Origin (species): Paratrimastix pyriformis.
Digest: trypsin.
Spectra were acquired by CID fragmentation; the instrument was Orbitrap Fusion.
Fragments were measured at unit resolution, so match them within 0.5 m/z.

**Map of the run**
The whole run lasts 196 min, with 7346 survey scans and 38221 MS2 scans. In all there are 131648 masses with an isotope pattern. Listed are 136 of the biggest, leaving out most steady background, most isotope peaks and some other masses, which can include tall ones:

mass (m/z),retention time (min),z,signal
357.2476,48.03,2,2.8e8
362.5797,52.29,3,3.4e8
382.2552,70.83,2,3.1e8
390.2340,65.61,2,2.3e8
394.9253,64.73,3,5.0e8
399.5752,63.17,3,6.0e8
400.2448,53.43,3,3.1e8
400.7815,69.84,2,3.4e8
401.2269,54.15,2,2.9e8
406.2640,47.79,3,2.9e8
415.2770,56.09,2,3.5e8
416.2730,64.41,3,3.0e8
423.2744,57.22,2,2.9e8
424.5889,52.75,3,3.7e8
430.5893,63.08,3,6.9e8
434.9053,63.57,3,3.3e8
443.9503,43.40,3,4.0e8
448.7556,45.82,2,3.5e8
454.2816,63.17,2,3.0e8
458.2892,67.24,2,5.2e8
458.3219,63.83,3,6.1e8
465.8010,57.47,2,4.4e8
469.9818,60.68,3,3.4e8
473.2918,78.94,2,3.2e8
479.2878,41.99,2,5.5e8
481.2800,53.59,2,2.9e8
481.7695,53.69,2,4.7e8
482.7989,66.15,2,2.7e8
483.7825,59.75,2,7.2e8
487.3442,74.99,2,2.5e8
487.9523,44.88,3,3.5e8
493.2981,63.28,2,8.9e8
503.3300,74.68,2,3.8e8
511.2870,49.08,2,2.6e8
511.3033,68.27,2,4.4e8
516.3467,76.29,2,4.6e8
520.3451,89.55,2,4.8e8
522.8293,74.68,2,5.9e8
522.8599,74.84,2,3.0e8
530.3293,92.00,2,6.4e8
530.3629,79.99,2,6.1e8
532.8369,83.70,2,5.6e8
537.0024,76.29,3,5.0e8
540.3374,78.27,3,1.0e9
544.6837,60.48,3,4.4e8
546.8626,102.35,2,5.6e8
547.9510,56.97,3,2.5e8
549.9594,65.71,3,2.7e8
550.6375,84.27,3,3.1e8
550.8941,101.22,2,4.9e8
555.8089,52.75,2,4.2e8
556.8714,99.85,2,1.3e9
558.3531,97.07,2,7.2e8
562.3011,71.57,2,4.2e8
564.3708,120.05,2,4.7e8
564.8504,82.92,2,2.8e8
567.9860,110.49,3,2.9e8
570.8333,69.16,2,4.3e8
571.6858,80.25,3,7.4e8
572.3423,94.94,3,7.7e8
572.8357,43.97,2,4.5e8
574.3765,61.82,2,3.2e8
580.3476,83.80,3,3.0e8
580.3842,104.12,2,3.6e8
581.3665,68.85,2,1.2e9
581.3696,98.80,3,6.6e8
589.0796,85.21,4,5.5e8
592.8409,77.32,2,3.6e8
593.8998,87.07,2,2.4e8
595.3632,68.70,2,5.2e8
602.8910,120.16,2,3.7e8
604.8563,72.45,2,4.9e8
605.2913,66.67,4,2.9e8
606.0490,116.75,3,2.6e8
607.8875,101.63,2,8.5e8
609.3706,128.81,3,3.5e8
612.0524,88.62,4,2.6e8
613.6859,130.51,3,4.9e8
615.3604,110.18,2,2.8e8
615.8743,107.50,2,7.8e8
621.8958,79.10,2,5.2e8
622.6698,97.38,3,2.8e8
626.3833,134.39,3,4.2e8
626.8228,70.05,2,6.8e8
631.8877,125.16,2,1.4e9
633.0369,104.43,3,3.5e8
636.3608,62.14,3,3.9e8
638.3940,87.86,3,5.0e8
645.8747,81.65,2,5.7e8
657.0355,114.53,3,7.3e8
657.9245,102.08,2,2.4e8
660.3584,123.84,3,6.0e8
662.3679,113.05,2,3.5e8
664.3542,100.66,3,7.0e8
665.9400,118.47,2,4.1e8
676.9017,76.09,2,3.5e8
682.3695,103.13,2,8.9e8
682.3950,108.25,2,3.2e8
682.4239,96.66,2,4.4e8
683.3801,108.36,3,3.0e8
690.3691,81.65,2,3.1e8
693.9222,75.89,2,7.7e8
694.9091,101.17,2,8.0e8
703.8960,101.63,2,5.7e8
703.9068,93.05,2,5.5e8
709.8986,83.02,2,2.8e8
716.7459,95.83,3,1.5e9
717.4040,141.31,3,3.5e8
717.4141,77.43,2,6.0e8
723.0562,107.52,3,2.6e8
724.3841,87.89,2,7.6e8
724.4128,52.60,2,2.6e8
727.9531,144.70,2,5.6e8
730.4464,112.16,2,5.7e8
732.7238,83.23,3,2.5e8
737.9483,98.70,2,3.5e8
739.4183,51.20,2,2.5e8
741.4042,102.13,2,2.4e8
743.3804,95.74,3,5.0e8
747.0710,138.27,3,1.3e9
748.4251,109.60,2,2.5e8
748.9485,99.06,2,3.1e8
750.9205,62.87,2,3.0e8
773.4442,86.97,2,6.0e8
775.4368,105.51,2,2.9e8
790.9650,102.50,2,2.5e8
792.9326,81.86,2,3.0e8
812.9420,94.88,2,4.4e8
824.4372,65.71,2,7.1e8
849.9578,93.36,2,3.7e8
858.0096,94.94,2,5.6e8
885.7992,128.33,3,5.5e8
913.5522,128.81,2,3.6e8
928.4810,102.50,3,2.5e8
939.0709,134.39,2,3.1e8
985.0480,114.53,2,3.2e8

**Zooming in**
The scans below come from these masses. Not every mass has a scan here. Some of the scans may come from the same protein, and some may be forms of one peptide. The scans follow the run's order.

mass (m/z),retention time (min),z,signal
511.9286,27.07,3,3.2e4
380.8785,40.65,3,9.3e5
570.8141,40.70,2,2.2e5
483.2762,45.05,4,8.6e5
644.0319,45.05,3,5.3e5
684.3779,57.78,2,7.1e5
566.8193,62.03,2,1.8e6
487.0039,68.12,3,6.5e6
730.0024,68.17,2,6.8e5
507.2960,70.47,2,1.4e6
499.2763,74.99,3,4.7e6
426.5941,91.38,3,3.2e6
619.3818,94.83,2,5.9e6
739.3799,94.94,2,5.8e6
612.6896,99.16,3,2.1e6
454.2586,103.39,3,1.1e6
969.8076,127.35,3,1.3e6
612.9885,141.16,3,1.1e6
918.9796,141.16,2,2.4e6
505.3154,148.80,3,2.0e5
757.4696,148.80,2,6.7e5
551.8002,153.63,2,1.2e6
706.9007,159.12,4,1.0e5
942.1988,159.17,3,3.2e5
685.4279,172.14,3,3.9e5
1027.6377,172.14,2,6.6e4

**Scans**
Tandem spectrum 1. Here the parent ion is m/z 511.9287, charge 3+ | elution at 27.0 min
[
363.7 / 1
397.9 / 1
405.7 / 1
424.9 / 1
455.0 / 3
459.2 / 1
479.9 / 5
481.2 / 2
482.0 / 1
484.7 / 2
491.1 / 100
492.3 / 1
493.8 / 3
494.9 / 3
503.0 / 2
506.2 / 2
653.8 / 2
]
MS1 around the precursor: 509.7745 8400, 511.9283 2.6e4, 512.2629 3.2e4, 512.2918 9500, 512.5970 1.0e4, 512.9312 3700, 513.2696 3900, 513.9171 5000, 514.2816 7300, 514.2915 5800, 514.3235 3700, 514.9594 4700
Possible identities: no peptide assigned

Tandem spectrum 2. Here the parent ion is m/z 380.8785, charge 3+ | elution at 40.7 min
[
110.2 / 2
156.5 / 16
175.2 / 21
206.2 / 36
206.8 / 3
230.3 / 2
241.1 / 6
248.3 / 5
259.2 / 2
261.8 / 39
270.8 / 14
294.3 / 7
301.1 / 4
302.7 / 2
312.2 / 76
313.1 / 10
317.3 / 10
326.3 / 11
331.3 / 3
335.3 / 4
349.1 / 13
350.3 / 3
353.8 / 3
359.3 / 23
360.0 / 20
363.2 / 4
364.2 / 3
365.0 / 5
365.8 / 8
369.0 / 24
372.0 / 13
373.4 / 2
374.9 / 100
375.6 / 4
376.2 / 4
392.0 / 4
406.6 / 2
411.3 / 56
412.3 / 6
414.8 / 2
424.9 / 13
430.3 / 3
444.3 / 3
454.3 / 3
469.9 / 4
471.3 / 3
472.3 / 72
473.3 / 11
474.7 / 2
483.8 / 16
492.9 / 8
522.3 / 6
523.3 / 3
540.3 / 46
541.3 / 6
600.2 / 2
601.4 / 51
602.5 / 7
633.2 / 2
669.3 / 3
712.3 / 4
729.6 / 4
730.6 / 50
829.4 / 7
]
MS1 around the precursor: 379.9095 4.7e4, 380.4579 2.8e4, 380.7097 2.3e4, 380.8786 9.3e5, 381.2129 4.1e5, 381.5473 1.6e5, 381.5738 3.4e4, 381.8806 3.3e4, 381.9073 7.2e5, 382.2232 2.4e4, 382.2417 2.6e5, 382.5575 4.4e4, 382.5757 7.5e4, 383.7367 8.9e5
Possible identities: {"[TMT6plex]-ELEEVHR": "99%"}
Labelled peaks: 110.2 = Imm-H, 156.5 = y2^2, 175.2 = y1, 206.2 = y3^2, 261.8 = y6^3 or y4-H2O^2, 270.8 = y4^2, 312.2 = y2, 326.3 = y5-H2O^2, 331.3 = a1, 335.3 = y5^2, 359.3 = b1, 365.8 = b4^2, 374.9 = precursor-H2O^3, 411.3 = y3, 412.3 = y3 13C, 454.3 = b2-H2O, 472.3 = b2, 473.3 = b2 13C, 483.8 = b6^2, 522.3 = y4-H2O, 540.3 = y4, 541.3 = y4 13C, 601.4 = b3, 602.5 = b3 13C, 669.3 = y5, 730.6 = b4, 829.4 = b5

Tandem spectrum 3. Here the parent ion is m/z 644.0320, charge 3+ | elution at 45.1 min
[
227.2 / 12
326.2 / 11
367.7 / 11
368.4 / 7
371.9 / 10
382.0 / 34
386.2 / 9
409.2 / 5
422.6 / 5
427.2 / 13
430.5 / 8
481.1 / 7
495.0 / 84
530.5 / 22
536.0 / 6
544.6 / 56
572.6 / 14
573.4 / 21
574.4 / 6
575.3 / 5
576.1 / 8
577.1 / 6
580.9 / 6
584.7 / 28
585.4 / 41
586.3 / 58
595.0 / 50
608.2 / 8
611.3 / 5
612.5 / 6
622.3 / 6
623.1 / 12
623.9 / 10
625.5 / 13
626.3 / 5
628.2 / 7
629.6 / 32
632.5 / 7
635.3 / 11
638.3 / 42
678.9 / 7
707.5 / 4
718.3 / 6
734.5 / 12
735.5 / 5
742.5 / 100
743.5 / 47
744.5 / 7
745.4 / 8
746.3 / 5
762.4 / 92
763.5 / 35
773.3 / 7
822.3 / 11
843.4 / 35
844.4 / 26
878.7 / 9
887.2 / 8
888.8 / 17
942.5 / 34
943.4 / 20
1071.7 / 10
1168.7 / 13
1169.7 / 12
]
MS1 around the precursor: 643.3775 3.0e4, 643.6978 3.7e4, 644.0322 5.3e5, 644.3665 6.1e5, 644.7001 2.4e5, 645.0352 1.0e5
Possible identities: {"[TMT6plex]-RPAAHPEVTPAGTQLR": "99%"}
Labelled peaks: 371.9 = y7^2, 382.0 = b5^2, 386.2 = b1, 495.0 = b7^2, 544.6 = b8^2, 584.7 = y11^2, 595.0 = b9^2, 625.5 = b4, 626.3 = b4 13C, 638.3 = precursor-H2O^3, 678.9 = b11^2, 707.5 = b12^2, 734.5 = a5, 742.5 = y7, 743.5 = y7 13C, 745.4 = b5-NH3, 762.4 = b5, 763.5 = b5 13C, 822.3 = b14^2, 843.4 = y8, 878.7 = b15^2, 942.5 = y9, 943.4 = y9 13C, 1071.7 = y10, 1168.7 = y11, 1169.7 = y11 13C

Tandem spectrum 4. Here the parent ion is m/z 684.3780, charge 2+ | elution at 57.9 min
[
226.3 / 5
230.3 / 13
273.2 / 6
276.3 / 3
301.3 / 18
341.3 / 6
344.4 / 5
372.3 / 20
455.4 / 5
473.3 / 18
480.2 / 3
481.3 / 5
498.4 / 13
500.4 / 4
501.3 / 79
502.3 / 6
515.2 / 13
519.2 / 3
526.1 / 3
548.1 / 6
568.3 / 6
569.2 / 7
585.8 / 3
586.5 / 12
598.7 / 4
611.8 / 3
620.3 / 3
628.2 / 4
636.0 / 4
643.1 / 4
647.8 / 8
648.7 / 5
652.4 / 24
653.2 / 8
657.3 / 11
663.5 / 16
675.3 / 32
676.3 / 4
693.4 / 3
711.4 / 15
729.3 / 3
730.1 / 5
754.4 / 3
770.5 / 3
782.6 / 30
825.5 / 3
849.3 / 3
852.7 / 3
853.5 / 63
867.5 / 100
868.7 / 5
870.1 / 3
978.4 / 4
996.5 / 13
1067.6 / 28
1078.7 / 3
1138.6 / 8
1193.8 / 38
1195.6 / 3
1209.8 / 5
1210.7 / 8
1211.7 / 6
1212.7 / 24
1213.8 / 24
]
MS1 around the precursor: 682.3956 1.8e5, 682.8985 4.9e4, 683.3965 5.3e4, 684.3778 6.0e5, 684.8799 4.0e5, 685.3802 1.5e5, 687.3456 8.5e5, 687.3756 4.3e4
Possible identities: {"[TMT6plex]-AAEPIAAPQDR": "99%"}
Labelled peaks: 301.3 = b1, 344.4 = a2, 372.3 = b2, 473.3 = a3, 498.4 = y4-NH3, 501.3 = b3, 502.3 = b3 13C, 515.2 = y4, 568.3 = y5-H2O, 586.5 = y5, 657.3 = y6, 675.3 = precursor-H2O^2, 693.4 = b5-H2O, 711.4 = b5, 770.5 = y7, 782.6 = b6, 853.5 = b7, 867.5 = y8, 868.7 = y8 13C, 978.4 = y9-H2O, 996.5 = y9, 1067.6 = y10, 1078.7 = b9, 1193.8 = b10

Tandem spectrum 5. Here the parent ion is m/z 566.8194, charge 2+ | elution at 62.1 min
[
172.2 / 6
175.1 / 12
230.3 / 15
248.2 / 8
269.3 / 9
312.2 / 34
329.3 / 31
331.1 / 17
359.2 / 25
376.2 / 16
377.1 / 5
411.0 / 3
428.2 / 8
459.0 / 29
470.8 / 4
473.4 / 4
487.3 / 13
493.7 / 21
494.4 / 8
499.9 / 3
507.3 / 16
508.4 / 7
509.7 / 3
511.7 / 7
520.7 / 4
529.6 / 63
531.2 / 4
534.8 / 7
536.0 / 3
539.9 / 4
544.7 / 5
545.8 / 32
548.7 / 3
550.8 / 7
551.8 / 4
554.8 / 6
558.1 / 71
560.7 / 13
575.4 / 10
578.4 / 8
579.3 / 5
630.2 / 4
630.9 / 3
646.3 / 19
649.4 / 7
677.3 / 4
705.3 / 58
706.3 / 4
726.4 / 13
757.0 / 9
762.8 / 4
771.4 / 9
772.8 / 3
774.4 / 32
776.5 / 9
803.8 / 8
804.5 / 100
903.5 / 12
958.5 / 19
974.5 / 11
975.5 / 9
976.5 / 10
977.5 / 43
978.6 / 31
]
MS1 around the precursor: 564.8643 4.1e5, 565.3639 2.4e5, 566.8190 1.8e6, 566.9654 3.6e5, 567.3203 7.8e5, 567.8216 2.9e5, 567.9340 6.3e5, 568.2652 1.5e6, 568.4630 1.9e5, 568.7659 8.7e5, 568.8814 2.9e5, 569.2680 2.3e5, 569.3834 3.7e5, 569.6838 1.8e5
Possible identities: {"[TMT6plex]-EQAFVPGR": "99%"}
Labelled peaks: 175.1 = y1, 329.3 = y3, 331.1 = a1, 359.2 = b1, 428.2 = y4, 487.3 = b2, 558.1 = precursor-H2O^2, 575.4 = y5, 646.3 = y6, 705.3 = b4, 706.3 = b4 13C, 774.4 = y7, 804.5 = b5, 958.5 = b7

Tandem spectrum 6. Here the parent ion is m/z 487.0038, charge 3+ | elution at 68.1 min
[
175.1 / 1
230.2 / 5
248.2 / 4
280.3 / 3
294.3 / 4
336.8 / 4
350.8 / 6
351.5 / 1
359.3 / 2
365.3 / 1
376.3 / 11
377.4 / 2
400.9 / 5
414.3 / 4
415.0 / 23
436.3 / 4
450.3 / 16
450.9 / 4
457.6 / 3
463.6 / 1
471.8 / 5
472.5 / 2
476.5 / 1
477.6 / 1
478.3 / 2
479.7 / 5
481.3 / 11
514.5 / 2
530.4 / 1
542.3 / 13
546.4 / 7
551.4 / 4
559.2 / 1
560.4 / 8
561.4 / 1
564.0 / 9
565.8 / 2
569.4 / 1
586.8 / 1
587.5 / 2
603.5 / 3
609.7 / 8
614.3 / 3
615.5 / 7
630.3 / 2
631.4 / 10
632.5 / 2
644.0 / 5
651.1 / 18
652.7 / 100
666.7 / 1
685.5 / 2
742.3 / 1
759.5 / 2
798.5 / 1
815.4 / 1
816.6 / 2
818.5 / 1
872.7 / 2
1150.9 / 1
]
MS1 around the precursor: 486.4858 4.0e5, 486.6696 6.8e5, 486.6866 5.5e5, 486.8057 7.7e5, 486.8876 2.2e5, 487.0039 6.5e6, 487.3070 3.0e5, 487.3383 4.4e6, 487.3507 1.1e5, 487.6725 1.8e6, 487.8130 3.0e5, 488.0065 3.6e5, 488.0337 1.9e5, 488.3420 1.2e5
Possible identities: {"[TMT6plex]-K[TMT6plex]LQAALK[TMT6plex]": "99%"}
Labelled peaks: 294.3 = b1^2, 350.8 = b2^2, 359.3 = y1-NH3, 376.3 = y1, 377.4 = y1 13C, 415.0 = b3^2, 450.3 = b4^2, 481.3 = precursor-H2O^3, 542.3 = b6^2 or y3-H2O, 560.4 = y3, 561.4 = y3 13C, 587.5 = b1, 631.4 = y4, 632.5 = y4 13C, 759.5 = y5

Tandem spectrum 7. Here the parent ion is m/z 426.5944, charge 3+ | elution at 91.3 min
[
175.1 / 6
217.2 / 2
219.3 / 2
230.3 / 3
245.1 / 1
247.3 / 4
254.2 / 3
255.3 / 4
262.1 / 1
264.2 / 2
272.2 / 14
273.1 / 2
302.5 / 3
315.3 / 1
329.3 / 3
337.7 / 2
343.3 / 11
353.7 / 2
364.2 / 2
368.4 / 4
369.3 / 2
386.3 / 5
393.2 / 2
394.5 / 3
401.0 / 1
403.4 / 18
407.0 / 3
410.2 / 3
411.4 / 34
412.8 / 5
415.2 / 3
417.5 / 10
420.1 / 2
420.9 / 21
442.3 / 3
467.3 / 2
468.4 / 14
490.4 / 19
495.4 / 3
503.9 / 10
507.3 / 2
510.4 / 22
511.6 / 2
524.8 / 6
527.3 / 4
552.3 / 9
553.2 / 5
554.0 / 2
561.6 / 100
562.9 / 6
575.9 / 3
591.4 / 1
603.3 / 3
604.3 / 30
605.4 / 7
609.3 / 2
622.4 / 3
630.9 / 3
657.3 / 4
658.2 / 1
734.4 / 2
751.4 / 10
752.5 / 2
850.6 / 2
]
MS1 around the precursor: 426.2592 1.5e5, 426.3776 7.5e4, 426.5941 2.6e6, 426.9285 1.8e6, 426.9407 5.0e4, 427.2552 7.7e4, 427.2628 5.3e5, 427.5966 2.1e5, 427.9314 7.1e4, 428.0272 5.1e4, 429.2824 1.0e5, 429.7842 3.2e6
Possible identities: {"[TMT6plex]-LFNFVRPR": "99%"}
Labelled peaks: 175.1 = y1, 254.2 = y2-H2O, 272.2 = y2, 337.7 = y5^2, 343.3 = b1, 410.2 = y3-H2O, 420.9 = precursor-H2O^3, 468.4 = y7^2, 490.4 = b2, 503.9 = b6^2, 510.4 = y4-NH3, 527.3 = y4, 552.3 = b7^2, 604.3 = b3, 605.4 = b3 13C, 751.4 = b4, 752.5 = b4 13C

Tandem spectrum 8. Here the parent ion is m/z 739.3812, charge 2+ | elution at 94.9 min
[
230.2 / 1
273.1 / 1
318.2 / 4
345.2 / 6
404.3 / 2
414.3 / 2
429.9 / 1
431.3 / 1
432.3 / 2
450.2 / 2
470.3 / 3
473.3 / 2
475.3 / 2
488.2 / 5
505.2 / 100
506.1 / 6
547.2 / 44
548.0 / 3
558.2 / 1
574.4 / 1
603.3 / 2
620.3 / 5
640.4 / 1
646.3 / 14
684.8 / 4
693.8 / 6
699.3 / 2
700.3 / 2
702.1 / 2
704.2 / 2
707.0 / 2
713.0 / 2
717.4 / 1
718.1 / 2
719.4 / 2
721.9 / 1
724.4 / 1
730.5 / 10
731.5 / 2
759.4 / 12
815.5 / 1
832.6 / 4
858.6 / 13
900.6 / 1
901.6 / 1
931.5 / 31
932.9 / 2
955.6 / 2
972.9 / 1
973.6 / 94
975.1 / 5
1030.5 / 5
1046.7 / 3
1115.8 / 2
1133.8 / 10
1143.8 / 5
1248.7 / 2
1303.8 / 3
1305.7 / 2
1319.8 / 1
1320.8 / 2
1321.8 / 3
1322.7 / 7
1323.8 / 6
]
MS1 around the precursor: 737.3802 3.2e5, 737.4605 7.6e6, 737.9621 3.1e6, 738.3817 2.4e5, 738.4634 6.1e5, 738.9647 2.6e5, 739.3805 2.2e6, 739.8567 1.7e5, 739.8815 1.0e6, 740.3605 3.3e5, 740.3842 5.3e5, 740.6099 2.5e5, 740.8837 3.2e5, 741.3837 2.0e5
Possible identities: {"[TMT6plex]-DSDVLVDGLC[Carbamidomethyl]R": "99%"}
Labelled peaks: 318.2 = y2-NH3, 345.2 = b1, 432.3 = b2, 488.2 = y4-NH3, 505.2 = y4, 506.1 = y4 13C, 547.2 = b3, 620.3 = y5, 646.3 = b4, 730.5 = precursor-H2O^2, 759.4 = b5, 832.6 = y7, 858.6 = b6, 931.5 = y8, 955.6 = b7-H2O, 973.6 = b7, 1030.5 = b8, 1046.7 = y9, 1133.8 = y10, 1143.8 = b9, 1303.8 = b10

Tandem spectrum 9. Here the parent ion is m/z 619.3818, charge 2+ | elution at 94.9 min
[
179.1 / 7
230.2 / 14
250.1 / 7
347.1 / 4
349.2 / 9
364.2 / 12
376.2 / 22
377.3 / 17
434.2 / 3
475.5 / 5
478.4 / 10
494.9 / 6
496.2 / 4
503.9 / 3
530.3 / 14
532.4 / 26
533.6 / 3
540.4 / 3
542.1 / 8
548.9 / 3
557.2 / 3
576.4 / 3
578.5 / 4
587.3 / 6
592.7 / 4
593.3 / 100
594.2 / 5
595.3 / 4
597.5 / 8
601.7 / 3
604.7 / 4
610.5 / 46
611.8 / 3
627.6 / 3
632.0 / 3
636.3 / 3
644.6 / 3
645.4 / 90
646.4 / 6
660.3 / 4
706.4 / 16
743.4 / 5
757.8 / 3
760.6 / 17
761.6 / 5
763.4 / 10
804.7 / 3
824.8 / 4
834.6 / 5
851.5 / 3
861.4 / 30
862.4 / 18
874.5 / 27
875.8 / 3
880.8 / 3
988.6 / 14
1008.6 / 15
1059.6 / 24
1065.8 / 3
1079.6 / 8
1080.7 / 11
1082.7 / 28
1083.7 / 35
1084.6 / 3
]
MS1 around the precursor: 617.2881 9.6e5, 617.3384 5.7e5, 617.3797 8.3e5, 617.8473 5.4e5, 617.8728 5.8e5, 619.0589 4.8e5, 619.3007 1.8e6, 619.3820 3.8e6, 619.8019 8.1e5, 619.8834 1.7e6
Possible identities: {"[TMT6plex]-FTDIGVK[TMT6plex]": "99%"}
Labelled peaks: 349.2 = a1, 376.2 = y1, 475.5 = y2, 478.4 = b2, 532.4 = y3, 533.6 = y3 13C, 593.3 = b3, 594.2 = b3 13C, 610.5 = precursor-H2O^2, 645.4 = y4, 646.4 = y4 13C, 706.4 = b4, 743.4 = y5-NH3, 760.6 = y5, 761.6 = y5 13C, 763.4 = b5, 861.4 = y6

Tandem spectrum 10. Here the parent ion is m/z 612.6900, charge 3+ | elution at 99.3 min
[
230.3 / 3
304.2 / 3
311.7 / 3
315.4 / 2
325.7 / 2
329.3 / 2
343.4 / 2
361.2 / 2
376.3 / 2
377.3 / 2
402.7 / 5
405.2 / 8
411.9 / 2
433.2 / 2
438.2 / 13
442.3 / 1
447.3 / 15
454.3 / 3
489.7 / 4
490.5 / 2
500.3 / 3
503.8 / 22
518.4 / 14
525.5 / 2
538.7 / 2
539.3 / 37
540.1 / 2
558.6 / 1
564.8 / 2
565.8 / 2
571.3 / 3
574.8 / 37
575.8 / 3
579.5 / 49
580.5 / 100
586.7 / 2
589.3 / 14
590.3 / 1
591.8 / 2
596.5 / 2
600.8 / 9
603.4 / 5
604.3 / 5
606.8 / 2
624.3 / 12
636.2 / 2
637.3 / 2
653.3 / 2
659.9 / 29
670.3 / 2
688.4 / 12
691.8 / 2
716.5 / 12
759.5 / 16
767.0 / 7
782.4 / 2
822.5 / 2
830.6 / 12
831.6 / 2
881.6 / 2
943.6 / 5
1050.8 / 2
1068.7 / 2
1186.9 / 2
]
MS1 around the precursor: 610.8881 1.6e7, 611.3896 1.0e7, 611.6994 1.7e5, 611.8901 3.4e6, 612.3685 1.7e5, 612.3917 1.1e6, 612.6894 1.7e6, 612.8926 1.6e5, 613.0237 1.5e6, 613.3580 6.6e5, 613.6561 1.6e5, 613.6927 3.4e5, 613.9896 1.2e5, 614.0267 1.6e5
Possible identities: {"[TMT6plex]-SHPVATALAAVALTER": "99%"}
Labelled peaks: 304.2 = y2, 405.2 = y3, 447.3 = b7^2, 454.3 = b2, 500.3 = y4-H2O, 503.8 = b8^2, 518.4 = y4, 539.3 = b9^2, 571.3 = y5-H2O, 574.8 = b10^2, 589.3 = y5, 590.3 = y5 13C, 606.8 = precursor-H2O^3, 624.3 = b11^2, 659.9 = b12^2, 688.4 = y6, 716.5 = b13^2, 759.5 = y7, 767.0 = b14^2, 822.5 = b6, 830.6 = y8, 943.6 = y9

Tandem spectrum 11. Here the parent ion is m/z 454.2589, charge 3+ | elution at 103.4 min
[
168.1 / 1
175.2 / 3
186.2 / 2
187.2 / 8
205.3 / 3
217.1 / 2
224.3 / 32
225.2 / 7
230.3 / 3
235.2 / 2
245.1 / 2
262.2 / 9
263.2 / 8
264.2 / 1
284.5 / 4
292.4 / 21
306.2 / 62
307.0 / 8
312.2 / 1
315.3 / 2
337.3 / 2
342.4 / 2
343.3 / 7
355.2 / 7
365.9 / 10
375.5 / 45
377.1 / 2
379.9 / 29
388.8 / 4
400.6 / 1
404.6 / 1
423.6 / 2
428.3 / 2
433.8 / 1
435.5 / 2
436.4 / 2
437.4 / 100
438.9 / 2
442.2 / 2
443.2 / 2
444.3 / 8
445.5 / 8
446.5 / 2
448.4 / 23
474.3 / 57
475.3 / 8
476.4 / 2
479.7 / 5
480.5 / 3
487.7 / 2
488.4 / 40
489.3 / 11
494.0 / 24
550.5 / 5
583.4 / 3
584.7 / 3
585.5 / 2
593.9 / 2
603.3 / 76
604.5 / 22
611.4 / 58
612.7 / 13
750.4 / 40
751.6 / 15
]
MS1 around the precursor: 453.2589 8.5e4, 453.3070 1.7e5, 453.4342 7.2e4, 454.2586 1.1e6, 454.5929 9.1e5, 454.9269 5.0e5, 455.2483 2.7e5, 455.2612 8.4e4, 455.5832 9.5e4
Possible identities: {"[TMT6plex]-LMHFDLISR": "99%"}
Labelled peaks: 175.2 = y1, 262.2 = y2, 306.2 = b3^2, 343.3 = b1, 375.5 = y6^2, 379.9 = b4^2, 437.4 = b5^2, 444.3 = y7^2, 448.4 = precursor-H2O^3, 474.3 = b2, 475.3 = b2 13C, 488.4 = y4, 489.3 = y4 13C, 494.0 = b6^2, 550.5 = b7^2, 583.4 = a3, 603.3 = y5, 604.5 = y5 13C, 611.4 = b3, 750.4 = y6, 751.6 = y6 13C

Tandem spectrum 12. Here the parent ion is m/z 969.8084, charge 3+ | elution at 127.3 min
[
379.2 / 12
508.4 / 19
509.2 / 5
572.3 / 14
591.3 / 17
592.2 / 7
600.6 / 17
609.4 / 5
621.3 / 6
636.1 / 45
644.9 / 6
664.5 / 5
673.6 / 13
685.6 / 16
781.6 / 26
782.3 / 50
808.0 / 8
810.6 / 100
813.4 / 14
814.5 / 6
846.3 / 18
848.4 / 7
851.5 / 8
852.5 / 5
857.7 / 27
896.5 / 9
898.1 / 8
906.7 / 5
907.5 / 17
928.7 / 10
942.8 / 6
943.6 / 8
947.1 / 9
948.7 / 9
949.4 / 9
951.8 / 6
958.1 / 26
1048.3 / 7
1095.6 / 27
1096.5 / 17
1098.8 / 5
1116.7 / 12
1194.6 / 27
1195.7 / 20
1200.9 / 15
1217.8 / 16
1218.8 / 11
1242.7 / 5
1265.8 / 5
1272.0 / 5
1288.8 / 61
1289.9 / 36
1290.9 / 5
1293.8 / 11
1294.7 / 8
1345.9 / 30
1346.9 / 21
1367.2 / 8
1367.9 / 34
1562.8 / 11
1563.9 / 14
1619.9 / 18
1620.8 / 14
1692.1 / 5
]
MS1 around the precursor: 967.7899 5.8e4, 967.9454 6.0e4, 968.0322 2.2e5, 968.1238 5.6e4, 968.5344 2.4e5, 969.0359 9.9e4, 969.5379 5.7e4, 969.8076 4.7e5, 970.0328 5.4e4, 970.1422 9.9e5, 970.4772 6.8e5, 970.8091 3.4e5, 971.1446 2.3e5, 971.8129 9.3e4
Possible identities: {"[TMT6plex]-VSGVLQDSTTAGPN[Deamidated]GVVDEDDIEGFR": "90%"}
Labelled peaks: 379.2 = y3, 508.4 = y4, 509.2 = y4 13C, 572.3 = b4, 609.4 = b10^2, 673.6 = b12^2, 685.6 = b5, 782.3 = y14^2, 808.0 = b15^2, 810.6 = y15^2, 846.3 = y16^2, 851.5 = y7, 852.5 = y7 13C, 857.7 = b16^2, 896.5 = y17^2, 898.1 = b17-H2O^2, 928.7 = b7, 947.1 = y18^2, 1048.3 = y20^2, 1095.6 = y9, 1096.5 = y9 13C, 1098.8 = b9-H2O, 1116.7 = b9, 1194.6 = y10, 1195.7 = y10 13C, 1200.9 = b22^2, 1217.8 = b10, 1218.8 = b10 13C, 1288.8 = b11, 1289.9 = b11 13C, 1293.8 = b24^2 or y11, 1345.9 = b12, 1346.9 = b12 13C, 1367.2 = b25^2, 1562.8 = y14, 1619.9 = y15, 1620.8 = y15 13C

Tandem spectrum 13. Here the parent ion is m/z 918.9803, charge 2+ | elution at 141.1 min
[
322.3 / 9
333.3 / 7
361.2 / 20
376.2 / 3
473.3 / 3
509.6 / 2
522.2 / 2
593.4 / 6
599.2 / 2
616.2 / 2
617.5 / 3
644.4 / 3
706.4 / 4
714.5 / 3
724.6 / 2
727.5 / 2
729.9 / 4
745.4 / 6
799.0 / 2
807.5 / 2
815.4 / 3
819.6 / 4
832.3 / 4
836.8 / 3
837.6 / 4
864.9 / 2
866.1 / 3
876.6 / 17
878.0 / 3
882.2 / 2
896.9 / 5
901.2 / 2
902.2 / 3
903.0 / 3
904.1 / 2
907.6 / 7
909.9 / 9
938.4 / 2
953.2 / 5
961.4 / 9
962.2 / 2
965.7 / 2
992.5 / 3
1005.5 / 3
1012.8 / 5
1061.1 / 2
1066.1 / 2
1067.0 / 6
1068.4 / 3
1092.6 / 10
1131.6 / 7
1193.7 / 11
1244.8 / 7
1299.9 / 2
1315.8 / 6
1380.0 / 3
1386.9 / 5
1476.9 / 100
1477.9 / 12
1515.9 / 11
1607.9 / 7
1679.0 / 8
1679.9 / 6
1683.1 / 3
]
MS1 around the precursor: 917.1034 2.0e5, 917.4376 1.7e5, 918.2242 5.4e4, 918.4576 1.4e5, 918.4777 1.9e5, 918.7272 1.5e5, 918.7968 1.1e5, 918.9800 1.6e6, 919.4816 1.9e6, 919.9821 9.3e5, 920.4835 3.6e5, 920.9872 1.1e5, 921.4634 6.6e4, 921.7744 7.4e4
Possible identities: {"[TMT6plex]-MPWTSEGLLAAEFR": "99%"}
Labelled peaks: 322.3 = y2, 333.3 = a1, 361.2 = b1, 593.4 = y5, 644.4 = b3, 706.4 = y6, 727.5 = b4-H2O, 745.4 = b4, 819.6 = y7, 876.6 = y8, 909.9 = precursor-H2O^2, 961.4 = b6, 962.2 = b6 13C, 1092.6 = y10, 1131.6 = b8, 1193.7 = y11, 1244.8 = b9, 1315.8 = b10, 1386.9 = b11, 1476.9 = y13, 1477.9 = y13 13C, 1515.9 = b12

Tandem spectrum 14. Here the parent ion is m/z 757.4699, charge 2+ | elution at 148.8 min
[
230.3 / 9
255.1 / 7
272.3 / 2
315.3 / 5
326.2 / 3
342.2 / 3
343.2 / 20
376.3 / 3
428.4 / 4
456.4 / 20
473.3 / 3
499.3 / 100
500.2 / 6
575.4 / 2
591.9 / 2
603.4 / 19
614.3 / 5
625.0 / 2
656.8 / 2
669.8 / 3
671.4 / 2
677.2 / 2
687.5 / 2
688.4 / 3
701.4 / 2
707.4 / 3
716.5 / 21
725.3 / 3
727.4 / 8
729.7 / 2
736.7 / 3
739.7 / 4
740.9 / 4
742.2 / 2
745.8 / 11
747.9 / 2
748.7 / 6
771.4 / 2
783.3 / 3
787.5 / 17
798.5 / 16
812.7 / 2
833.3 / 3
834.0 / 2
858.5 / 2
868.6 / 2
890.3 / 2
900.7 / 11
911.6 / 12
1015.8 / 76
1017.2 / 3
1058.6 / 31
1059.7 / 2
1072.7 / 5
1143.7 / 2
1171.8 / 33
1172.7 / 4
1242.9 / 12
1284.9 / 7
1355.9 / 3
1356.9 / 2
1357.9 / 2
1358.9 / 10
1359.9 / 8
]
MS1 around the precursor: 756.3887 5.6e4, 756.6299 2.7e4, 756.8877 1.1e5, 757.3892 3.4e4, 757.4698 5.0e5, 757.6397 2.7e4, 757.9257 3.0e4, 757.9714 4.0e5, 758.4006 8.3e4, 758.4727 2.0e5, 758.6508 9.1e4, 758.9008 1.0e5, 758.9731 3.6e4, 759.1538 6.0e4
Possible identities: {"[TMT6plex]-LIFIAIDGVAPR": "99%"}
Labelled peaks: 255.1 = y2-NH3, 272.3 = y2, 315.3 = a1, 326.2 = y3-NH3, 343.2 = y3 or b1, 428.4 = a2, 456.4 = b2, 499.3 = y5, 500.2 = y5 13C, 575.4 = a3, 603.4 = b3, 614.3 = y6, 716.5 = b4, 727.4 = y7, 748.7 = precursor-H2O^2, 787.5 = b5, 798.5 = y8, 900.7 = b6, 911.6 = y9, 1015.8 = b7, 1058.6 = y10, 1059.7 = y10 13C, 1072.7 = b8, 1171.8 = y11 or b9, 1242.9 = b10

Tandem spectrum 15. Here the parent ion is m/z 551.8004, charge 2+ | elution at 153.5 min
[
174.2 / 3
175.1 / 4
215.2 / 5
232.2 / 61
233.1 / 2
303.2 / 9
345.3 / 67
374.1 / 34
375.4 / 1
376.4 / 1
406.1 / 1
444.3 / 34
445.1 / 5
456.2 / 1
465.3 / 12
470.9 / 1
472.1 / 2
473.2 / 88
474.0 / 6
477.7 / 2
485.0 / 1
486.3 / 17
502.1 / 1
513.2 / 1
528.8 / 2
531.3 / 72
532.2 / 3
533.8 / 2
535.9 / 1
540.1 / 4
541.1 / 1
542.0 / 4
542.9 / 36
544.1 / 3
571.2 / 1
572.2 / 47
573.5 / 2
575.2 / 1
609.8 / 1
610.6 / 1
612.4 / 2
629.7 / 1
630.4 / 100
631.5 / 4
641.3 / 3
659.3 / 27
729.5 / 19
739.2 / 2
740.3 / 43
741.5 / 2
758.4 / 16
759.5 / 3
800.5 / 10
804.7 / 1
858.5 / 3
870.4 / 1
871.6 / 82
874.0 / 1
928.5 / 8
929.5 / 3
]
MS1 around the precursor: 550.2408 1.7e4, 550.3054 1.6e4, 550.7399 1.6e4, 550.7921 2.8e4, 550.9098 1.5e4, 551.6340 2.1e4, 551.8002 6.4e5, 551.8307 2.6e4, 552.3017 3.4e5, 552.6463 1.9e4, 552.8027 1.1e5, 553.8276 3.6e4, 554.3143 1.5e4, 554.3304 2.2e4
Possible identities: {"[Acetyl]-MEAVVSVLGR": "99%"}
Labelled peaks: 174.2 = b1, 175.1 = y1, 215.2 = y2-NH3, 232.2 = y2, 303.2 = b2, 345.3 = y3, 374.1 = b3, 444.3 = y4, 445.1 = y4 13C, 465.3 = y9^2, 473.2 = b4, 474.0 = b4 13C, 531.3 = y5, 532.2 = y5 13C, 542.9 = precursor-H2O^2, 572.2 = b5, 612.4 = y6-H2O, 630.4 = y6, 631.5 = y6 13C, 641.3 = b6-H2O, 659.3 = b6, 729.5 = y7, 740.3 = b7-H2O, 741.5 = b7-H2O 13C, 758.4 = b7, 759.5 = b7 13C, 800.5 = y8, 871.6 = b8, 928.5 = b9

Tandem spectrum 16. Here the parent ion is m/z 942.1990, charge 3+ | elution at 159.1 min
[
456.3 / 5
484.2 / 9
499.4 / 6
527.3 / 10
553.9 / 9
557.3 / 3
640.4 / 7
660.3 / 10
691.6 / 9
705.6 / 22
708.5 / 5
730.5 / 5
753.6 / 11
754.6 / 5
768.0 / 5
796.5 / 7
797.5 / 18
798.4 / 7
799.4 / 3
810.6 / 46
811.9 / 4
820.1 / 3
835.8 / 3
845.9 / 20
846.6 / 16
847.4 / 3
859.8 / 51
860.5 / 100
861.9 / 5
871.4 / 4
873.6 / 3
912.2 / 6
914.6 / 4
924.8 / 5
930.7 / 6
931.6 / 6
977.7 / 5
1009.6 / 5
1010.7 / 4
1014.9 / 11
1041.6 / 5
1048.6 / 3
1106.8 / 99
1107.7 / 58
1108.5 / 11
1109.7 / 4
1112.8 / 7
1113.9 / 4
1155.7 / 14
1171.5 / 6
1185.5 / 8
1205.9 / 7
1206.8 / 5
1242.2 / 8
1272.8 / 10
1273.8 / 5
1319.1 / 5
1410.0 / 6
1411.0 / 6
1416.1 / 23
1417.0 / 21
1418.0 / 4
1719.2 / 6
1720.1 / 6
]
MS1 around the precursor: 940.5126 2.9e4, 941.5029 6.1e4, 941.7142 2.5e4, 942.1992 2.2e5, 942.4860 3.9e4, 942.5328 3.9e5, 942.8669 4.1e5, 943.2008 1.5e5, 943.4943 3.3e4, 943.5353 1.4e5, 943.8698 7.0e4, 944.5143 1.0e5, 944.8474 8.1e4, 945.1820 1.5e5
Possible identities: {"[TMT6plex]-LLAILC[Carbamidomethyl]QAC[Carbamidomethyl]HPLVPPDALEPVLR": "99%"}
Labelled peaks: 456.3 = b2, 484.2 = y4, 499.4 = a3, 527.3 = b3, 553.9 = y10^2, 640.4 = b4, 660.3 = y12^2, 691.6 = y18^3, 705.6 = b10^2, 753.6 = b5, 754.6 = b5 13C, 797.5 = y7, 798.4 = y7 13C, 810.6 = b12^2, 859.8 = b13^2, 1009.6 = y9, 1010.7 = y9 13C, 1014.9 = b16^2, 1041.6 = b7, 1106.8 = y10 or b18^2, 1112.8 = b8, 1113.9 = b8 13C, 1185.5 = y21^2, 1205.9 = y11, 1206.8 = y11 13C, 1272.8 = b9, 1273.8 = b9 13C, 1410.0 = b10, 1411.0 = b10 13C, 1416.1 = y13, 1417.0 = y13 13C, 1719.2 = b13, 1720.1 = b13 13C

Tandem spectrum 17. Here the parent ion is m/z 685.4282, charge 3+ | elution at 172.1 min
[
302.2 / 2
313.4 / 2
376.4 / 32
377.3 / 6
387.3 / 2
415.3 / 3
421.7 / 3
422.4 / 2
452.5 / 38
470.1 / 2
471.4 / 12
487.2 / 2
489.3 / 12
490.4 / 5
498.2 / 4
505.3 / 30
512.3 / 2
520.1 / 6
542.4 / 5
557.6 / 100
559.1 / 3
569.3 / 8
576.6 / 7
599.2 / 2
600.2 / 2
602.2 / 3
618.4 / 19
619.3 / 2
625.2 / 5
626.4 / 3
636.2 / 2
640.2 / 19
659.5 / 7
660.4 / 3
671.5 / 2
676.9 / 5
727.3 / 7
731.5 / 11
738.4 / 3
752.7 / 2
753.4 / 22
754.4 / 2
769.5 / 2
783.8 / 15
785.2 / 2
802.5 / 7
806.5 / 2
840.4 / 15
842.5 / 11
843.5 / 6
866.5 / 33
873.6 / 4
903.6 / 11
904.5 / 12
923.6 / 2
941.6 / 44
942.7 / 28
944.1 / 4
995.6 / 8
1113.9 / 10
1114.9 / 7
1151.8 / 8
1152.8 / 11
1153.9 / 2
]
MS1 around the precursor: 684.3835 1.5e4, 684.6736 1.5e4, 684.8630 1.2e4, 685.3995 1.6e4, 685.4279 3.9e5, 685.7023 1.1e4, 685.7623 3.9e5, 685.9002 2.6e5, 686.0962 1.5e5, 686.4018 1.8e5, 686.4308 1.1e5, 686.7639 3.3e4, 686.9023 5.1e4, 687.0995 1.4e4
Possible identities: {"[TMT6plex]-IAEELGVPLPFGLLK[TMT6plex]": "99%"}
Labelled peaks: 376.4 = y1, 377.3 = y1 13C, 452.5 = y6^2, 471.4 = b7^2 or y2-H2O, 489.3 = y2, 490.4 = y2 13C, 557.6 = y8^2, 576.6 = b9^2, 659.5 = y4, 660.4 = y4 13C, 783.8 = b13^2, 806.5 = y5, 840.4 = b14^2, 842.5 = b6, 843.5 = b6 13C, 903.6 = y6, 923.6 = b7-H2O, 941.6 = b7, 942.7 = b7 13C, 1113.9 = y8, 1114.9 = y8 13C, 1151.8 = b9

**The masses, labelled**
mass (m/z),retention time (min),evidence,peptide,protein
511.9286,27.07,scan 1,unlabelled,-
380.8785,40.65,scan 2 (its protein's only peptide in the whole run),[TMT6plex]-ELEEVHR,Synaptobrevin YKT6 (A0ABQ8UPQ5) (rests on one peptide)
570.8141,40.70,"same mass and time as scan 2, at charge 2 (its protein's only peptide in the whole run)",[TMT6plex]-ELEEVHR,Synaptobrevin YKT6 (A0ABQ8UPQ5) (rests on one peptide)
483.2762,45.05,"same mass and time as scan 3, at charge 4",[TMT6plex]-RPAAHPEVTPAGTQLR,5'-3' exoribonuclease (A0ABQ8UGZ1)
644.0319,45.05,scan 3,[TMT6plex]-RPAAHPEVTPAGTQLR,5'-3' exoribonuclease (A0ABQ8UGZ1)
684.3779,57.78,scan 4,[TMT6plex]-AAEPIAAPQDR,5'-3' exoribonuclease (A0ABQ8UGZ1)
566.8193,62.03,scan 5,[TMT6plex]-EQAFVPGR,5'-3' exoribonuclease (A0ABQ8UGZ1)
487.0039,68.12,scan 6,[TMT6plex]-K[TMT6plex]LQAALK[TMT6plex],Protein SDA1 (A0ABQ8UTD5)
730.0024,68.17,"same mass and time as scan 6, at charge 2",[TMT6plex]-K[TMT6plex]LQAALK[TMT6plex],Protein SDA1 (A0ABQ8UTD5)
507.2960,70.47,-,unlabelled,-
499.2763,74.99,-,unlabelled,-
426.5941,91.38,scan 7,[TMT6plex]-LFNFVRPR,5'-3' exoribonuclease (A0ABQ8UGZ1)
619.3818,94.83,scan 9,[TMT6plex]-FTDIGVK[TMT6plex],Protein SDA1 (A0ABQ8UTD5)
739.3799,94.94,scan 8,[TMT6plex]-DSDVLVDGLC[Carbamidomethyl]R,5'-3' exoribonuclease (A0ABQ8UGZ1)
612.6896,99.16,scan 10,[TMT6plex]-SHPVATALAAVALTER,5'-3' exoribonuclease (A0ABQ8UGZ1)
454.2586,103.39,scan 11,[TMT6plex]-LMHFDLISR,Protein SDA1 (A0ABQ8UTD5)
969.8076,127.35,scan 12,[TMT6plex]-VSGVLQDSTTAGPN[Deamidated]GVVDEDDIEGFR,Protein SDA1 (A0ABQ8UTD5)
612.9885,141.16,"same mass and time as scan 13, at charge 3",[TMT6plex]-MPWTSEGLLAAEFR,Membrane bound O-acyl transferase family protein (A0ABQ8UHG5)
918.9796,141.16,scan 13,[TMT6plex]-MPWTSEGLLAAEFR,Membrane bound O-acyl transferase family protein (A0ABQ8UHG5)
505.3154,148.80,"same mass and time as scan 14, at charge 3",[TMT6plex]-LIFIAIDGVAPR,5'-3' exoribonuclease (A0ABQ8UGZ1)
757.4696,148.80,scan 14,[TMT6plex]-LIFIAIDGVAPR,5'-3' exoribonuclease (A0ABQ8UGZ1)
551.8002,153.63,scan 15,[Acetyl]-MEAVVSVLGR,Membrane bound O-acyl transferase family protein (A0ABQ8UHG5)
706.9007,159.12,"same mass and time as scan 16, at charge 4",[TMT6plex]-LLAILC[Carbamidomethyl]QAC[Carbamidomethyl]HPLVPPDALEPVLR,Protein SDA1 (A0ABQ8UTD5)
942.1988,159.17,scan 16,[TMT6plex]-LLAILC[Carbamidomethyl]QAC[Carbamidomethyl]HPLVPPDALEPVLR,Protein SDA1 (A0ABQ8UTD5)
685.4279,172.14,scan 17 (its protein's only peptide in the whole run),[TMT6plex]-IAEELGVPLPFGLLK[TMT6plex],C2HC/C3H-type domain-containing protein (A0ABQ8UDZ6) (rests on one peptide)
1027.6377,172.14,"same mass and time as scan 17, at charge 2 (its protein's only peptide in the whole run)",[TMT6plex]-IAEELGVPLPFGLLK[TMT6plex],C2HC/C3H-type domain-containing protein (A0ABQ8UDZ6) (rests on one peptide)

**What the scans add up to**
- Scans 3, 4, 5, 7, 8, 10 and 14: 7 peptides of 5'-3' exoribonuclease (PAPYR_5713, A0ABQ8UGZ1). These scans cover residues 87-94, 96-107, 280-287, 532-547, 663-673, 736-746 and 896-911 of its 1106 residues.
- Scans 6, 9, 11, 12 and 16: 5 peptides of Protein SDA1 (PAPYR_3715, A0ABQ8UTD5). These scans cover residues 278-284, 322-330, 360-382, 462-468 and 683-708 of its 813 residues.
- Scans 13 and 15: 2 peptides of Membrane bound O-acyl transferase family protein (PAPYR_6529, A0ABQ8UHG5). These scans cover residues 2-11 and 232-245 of its 490 residues.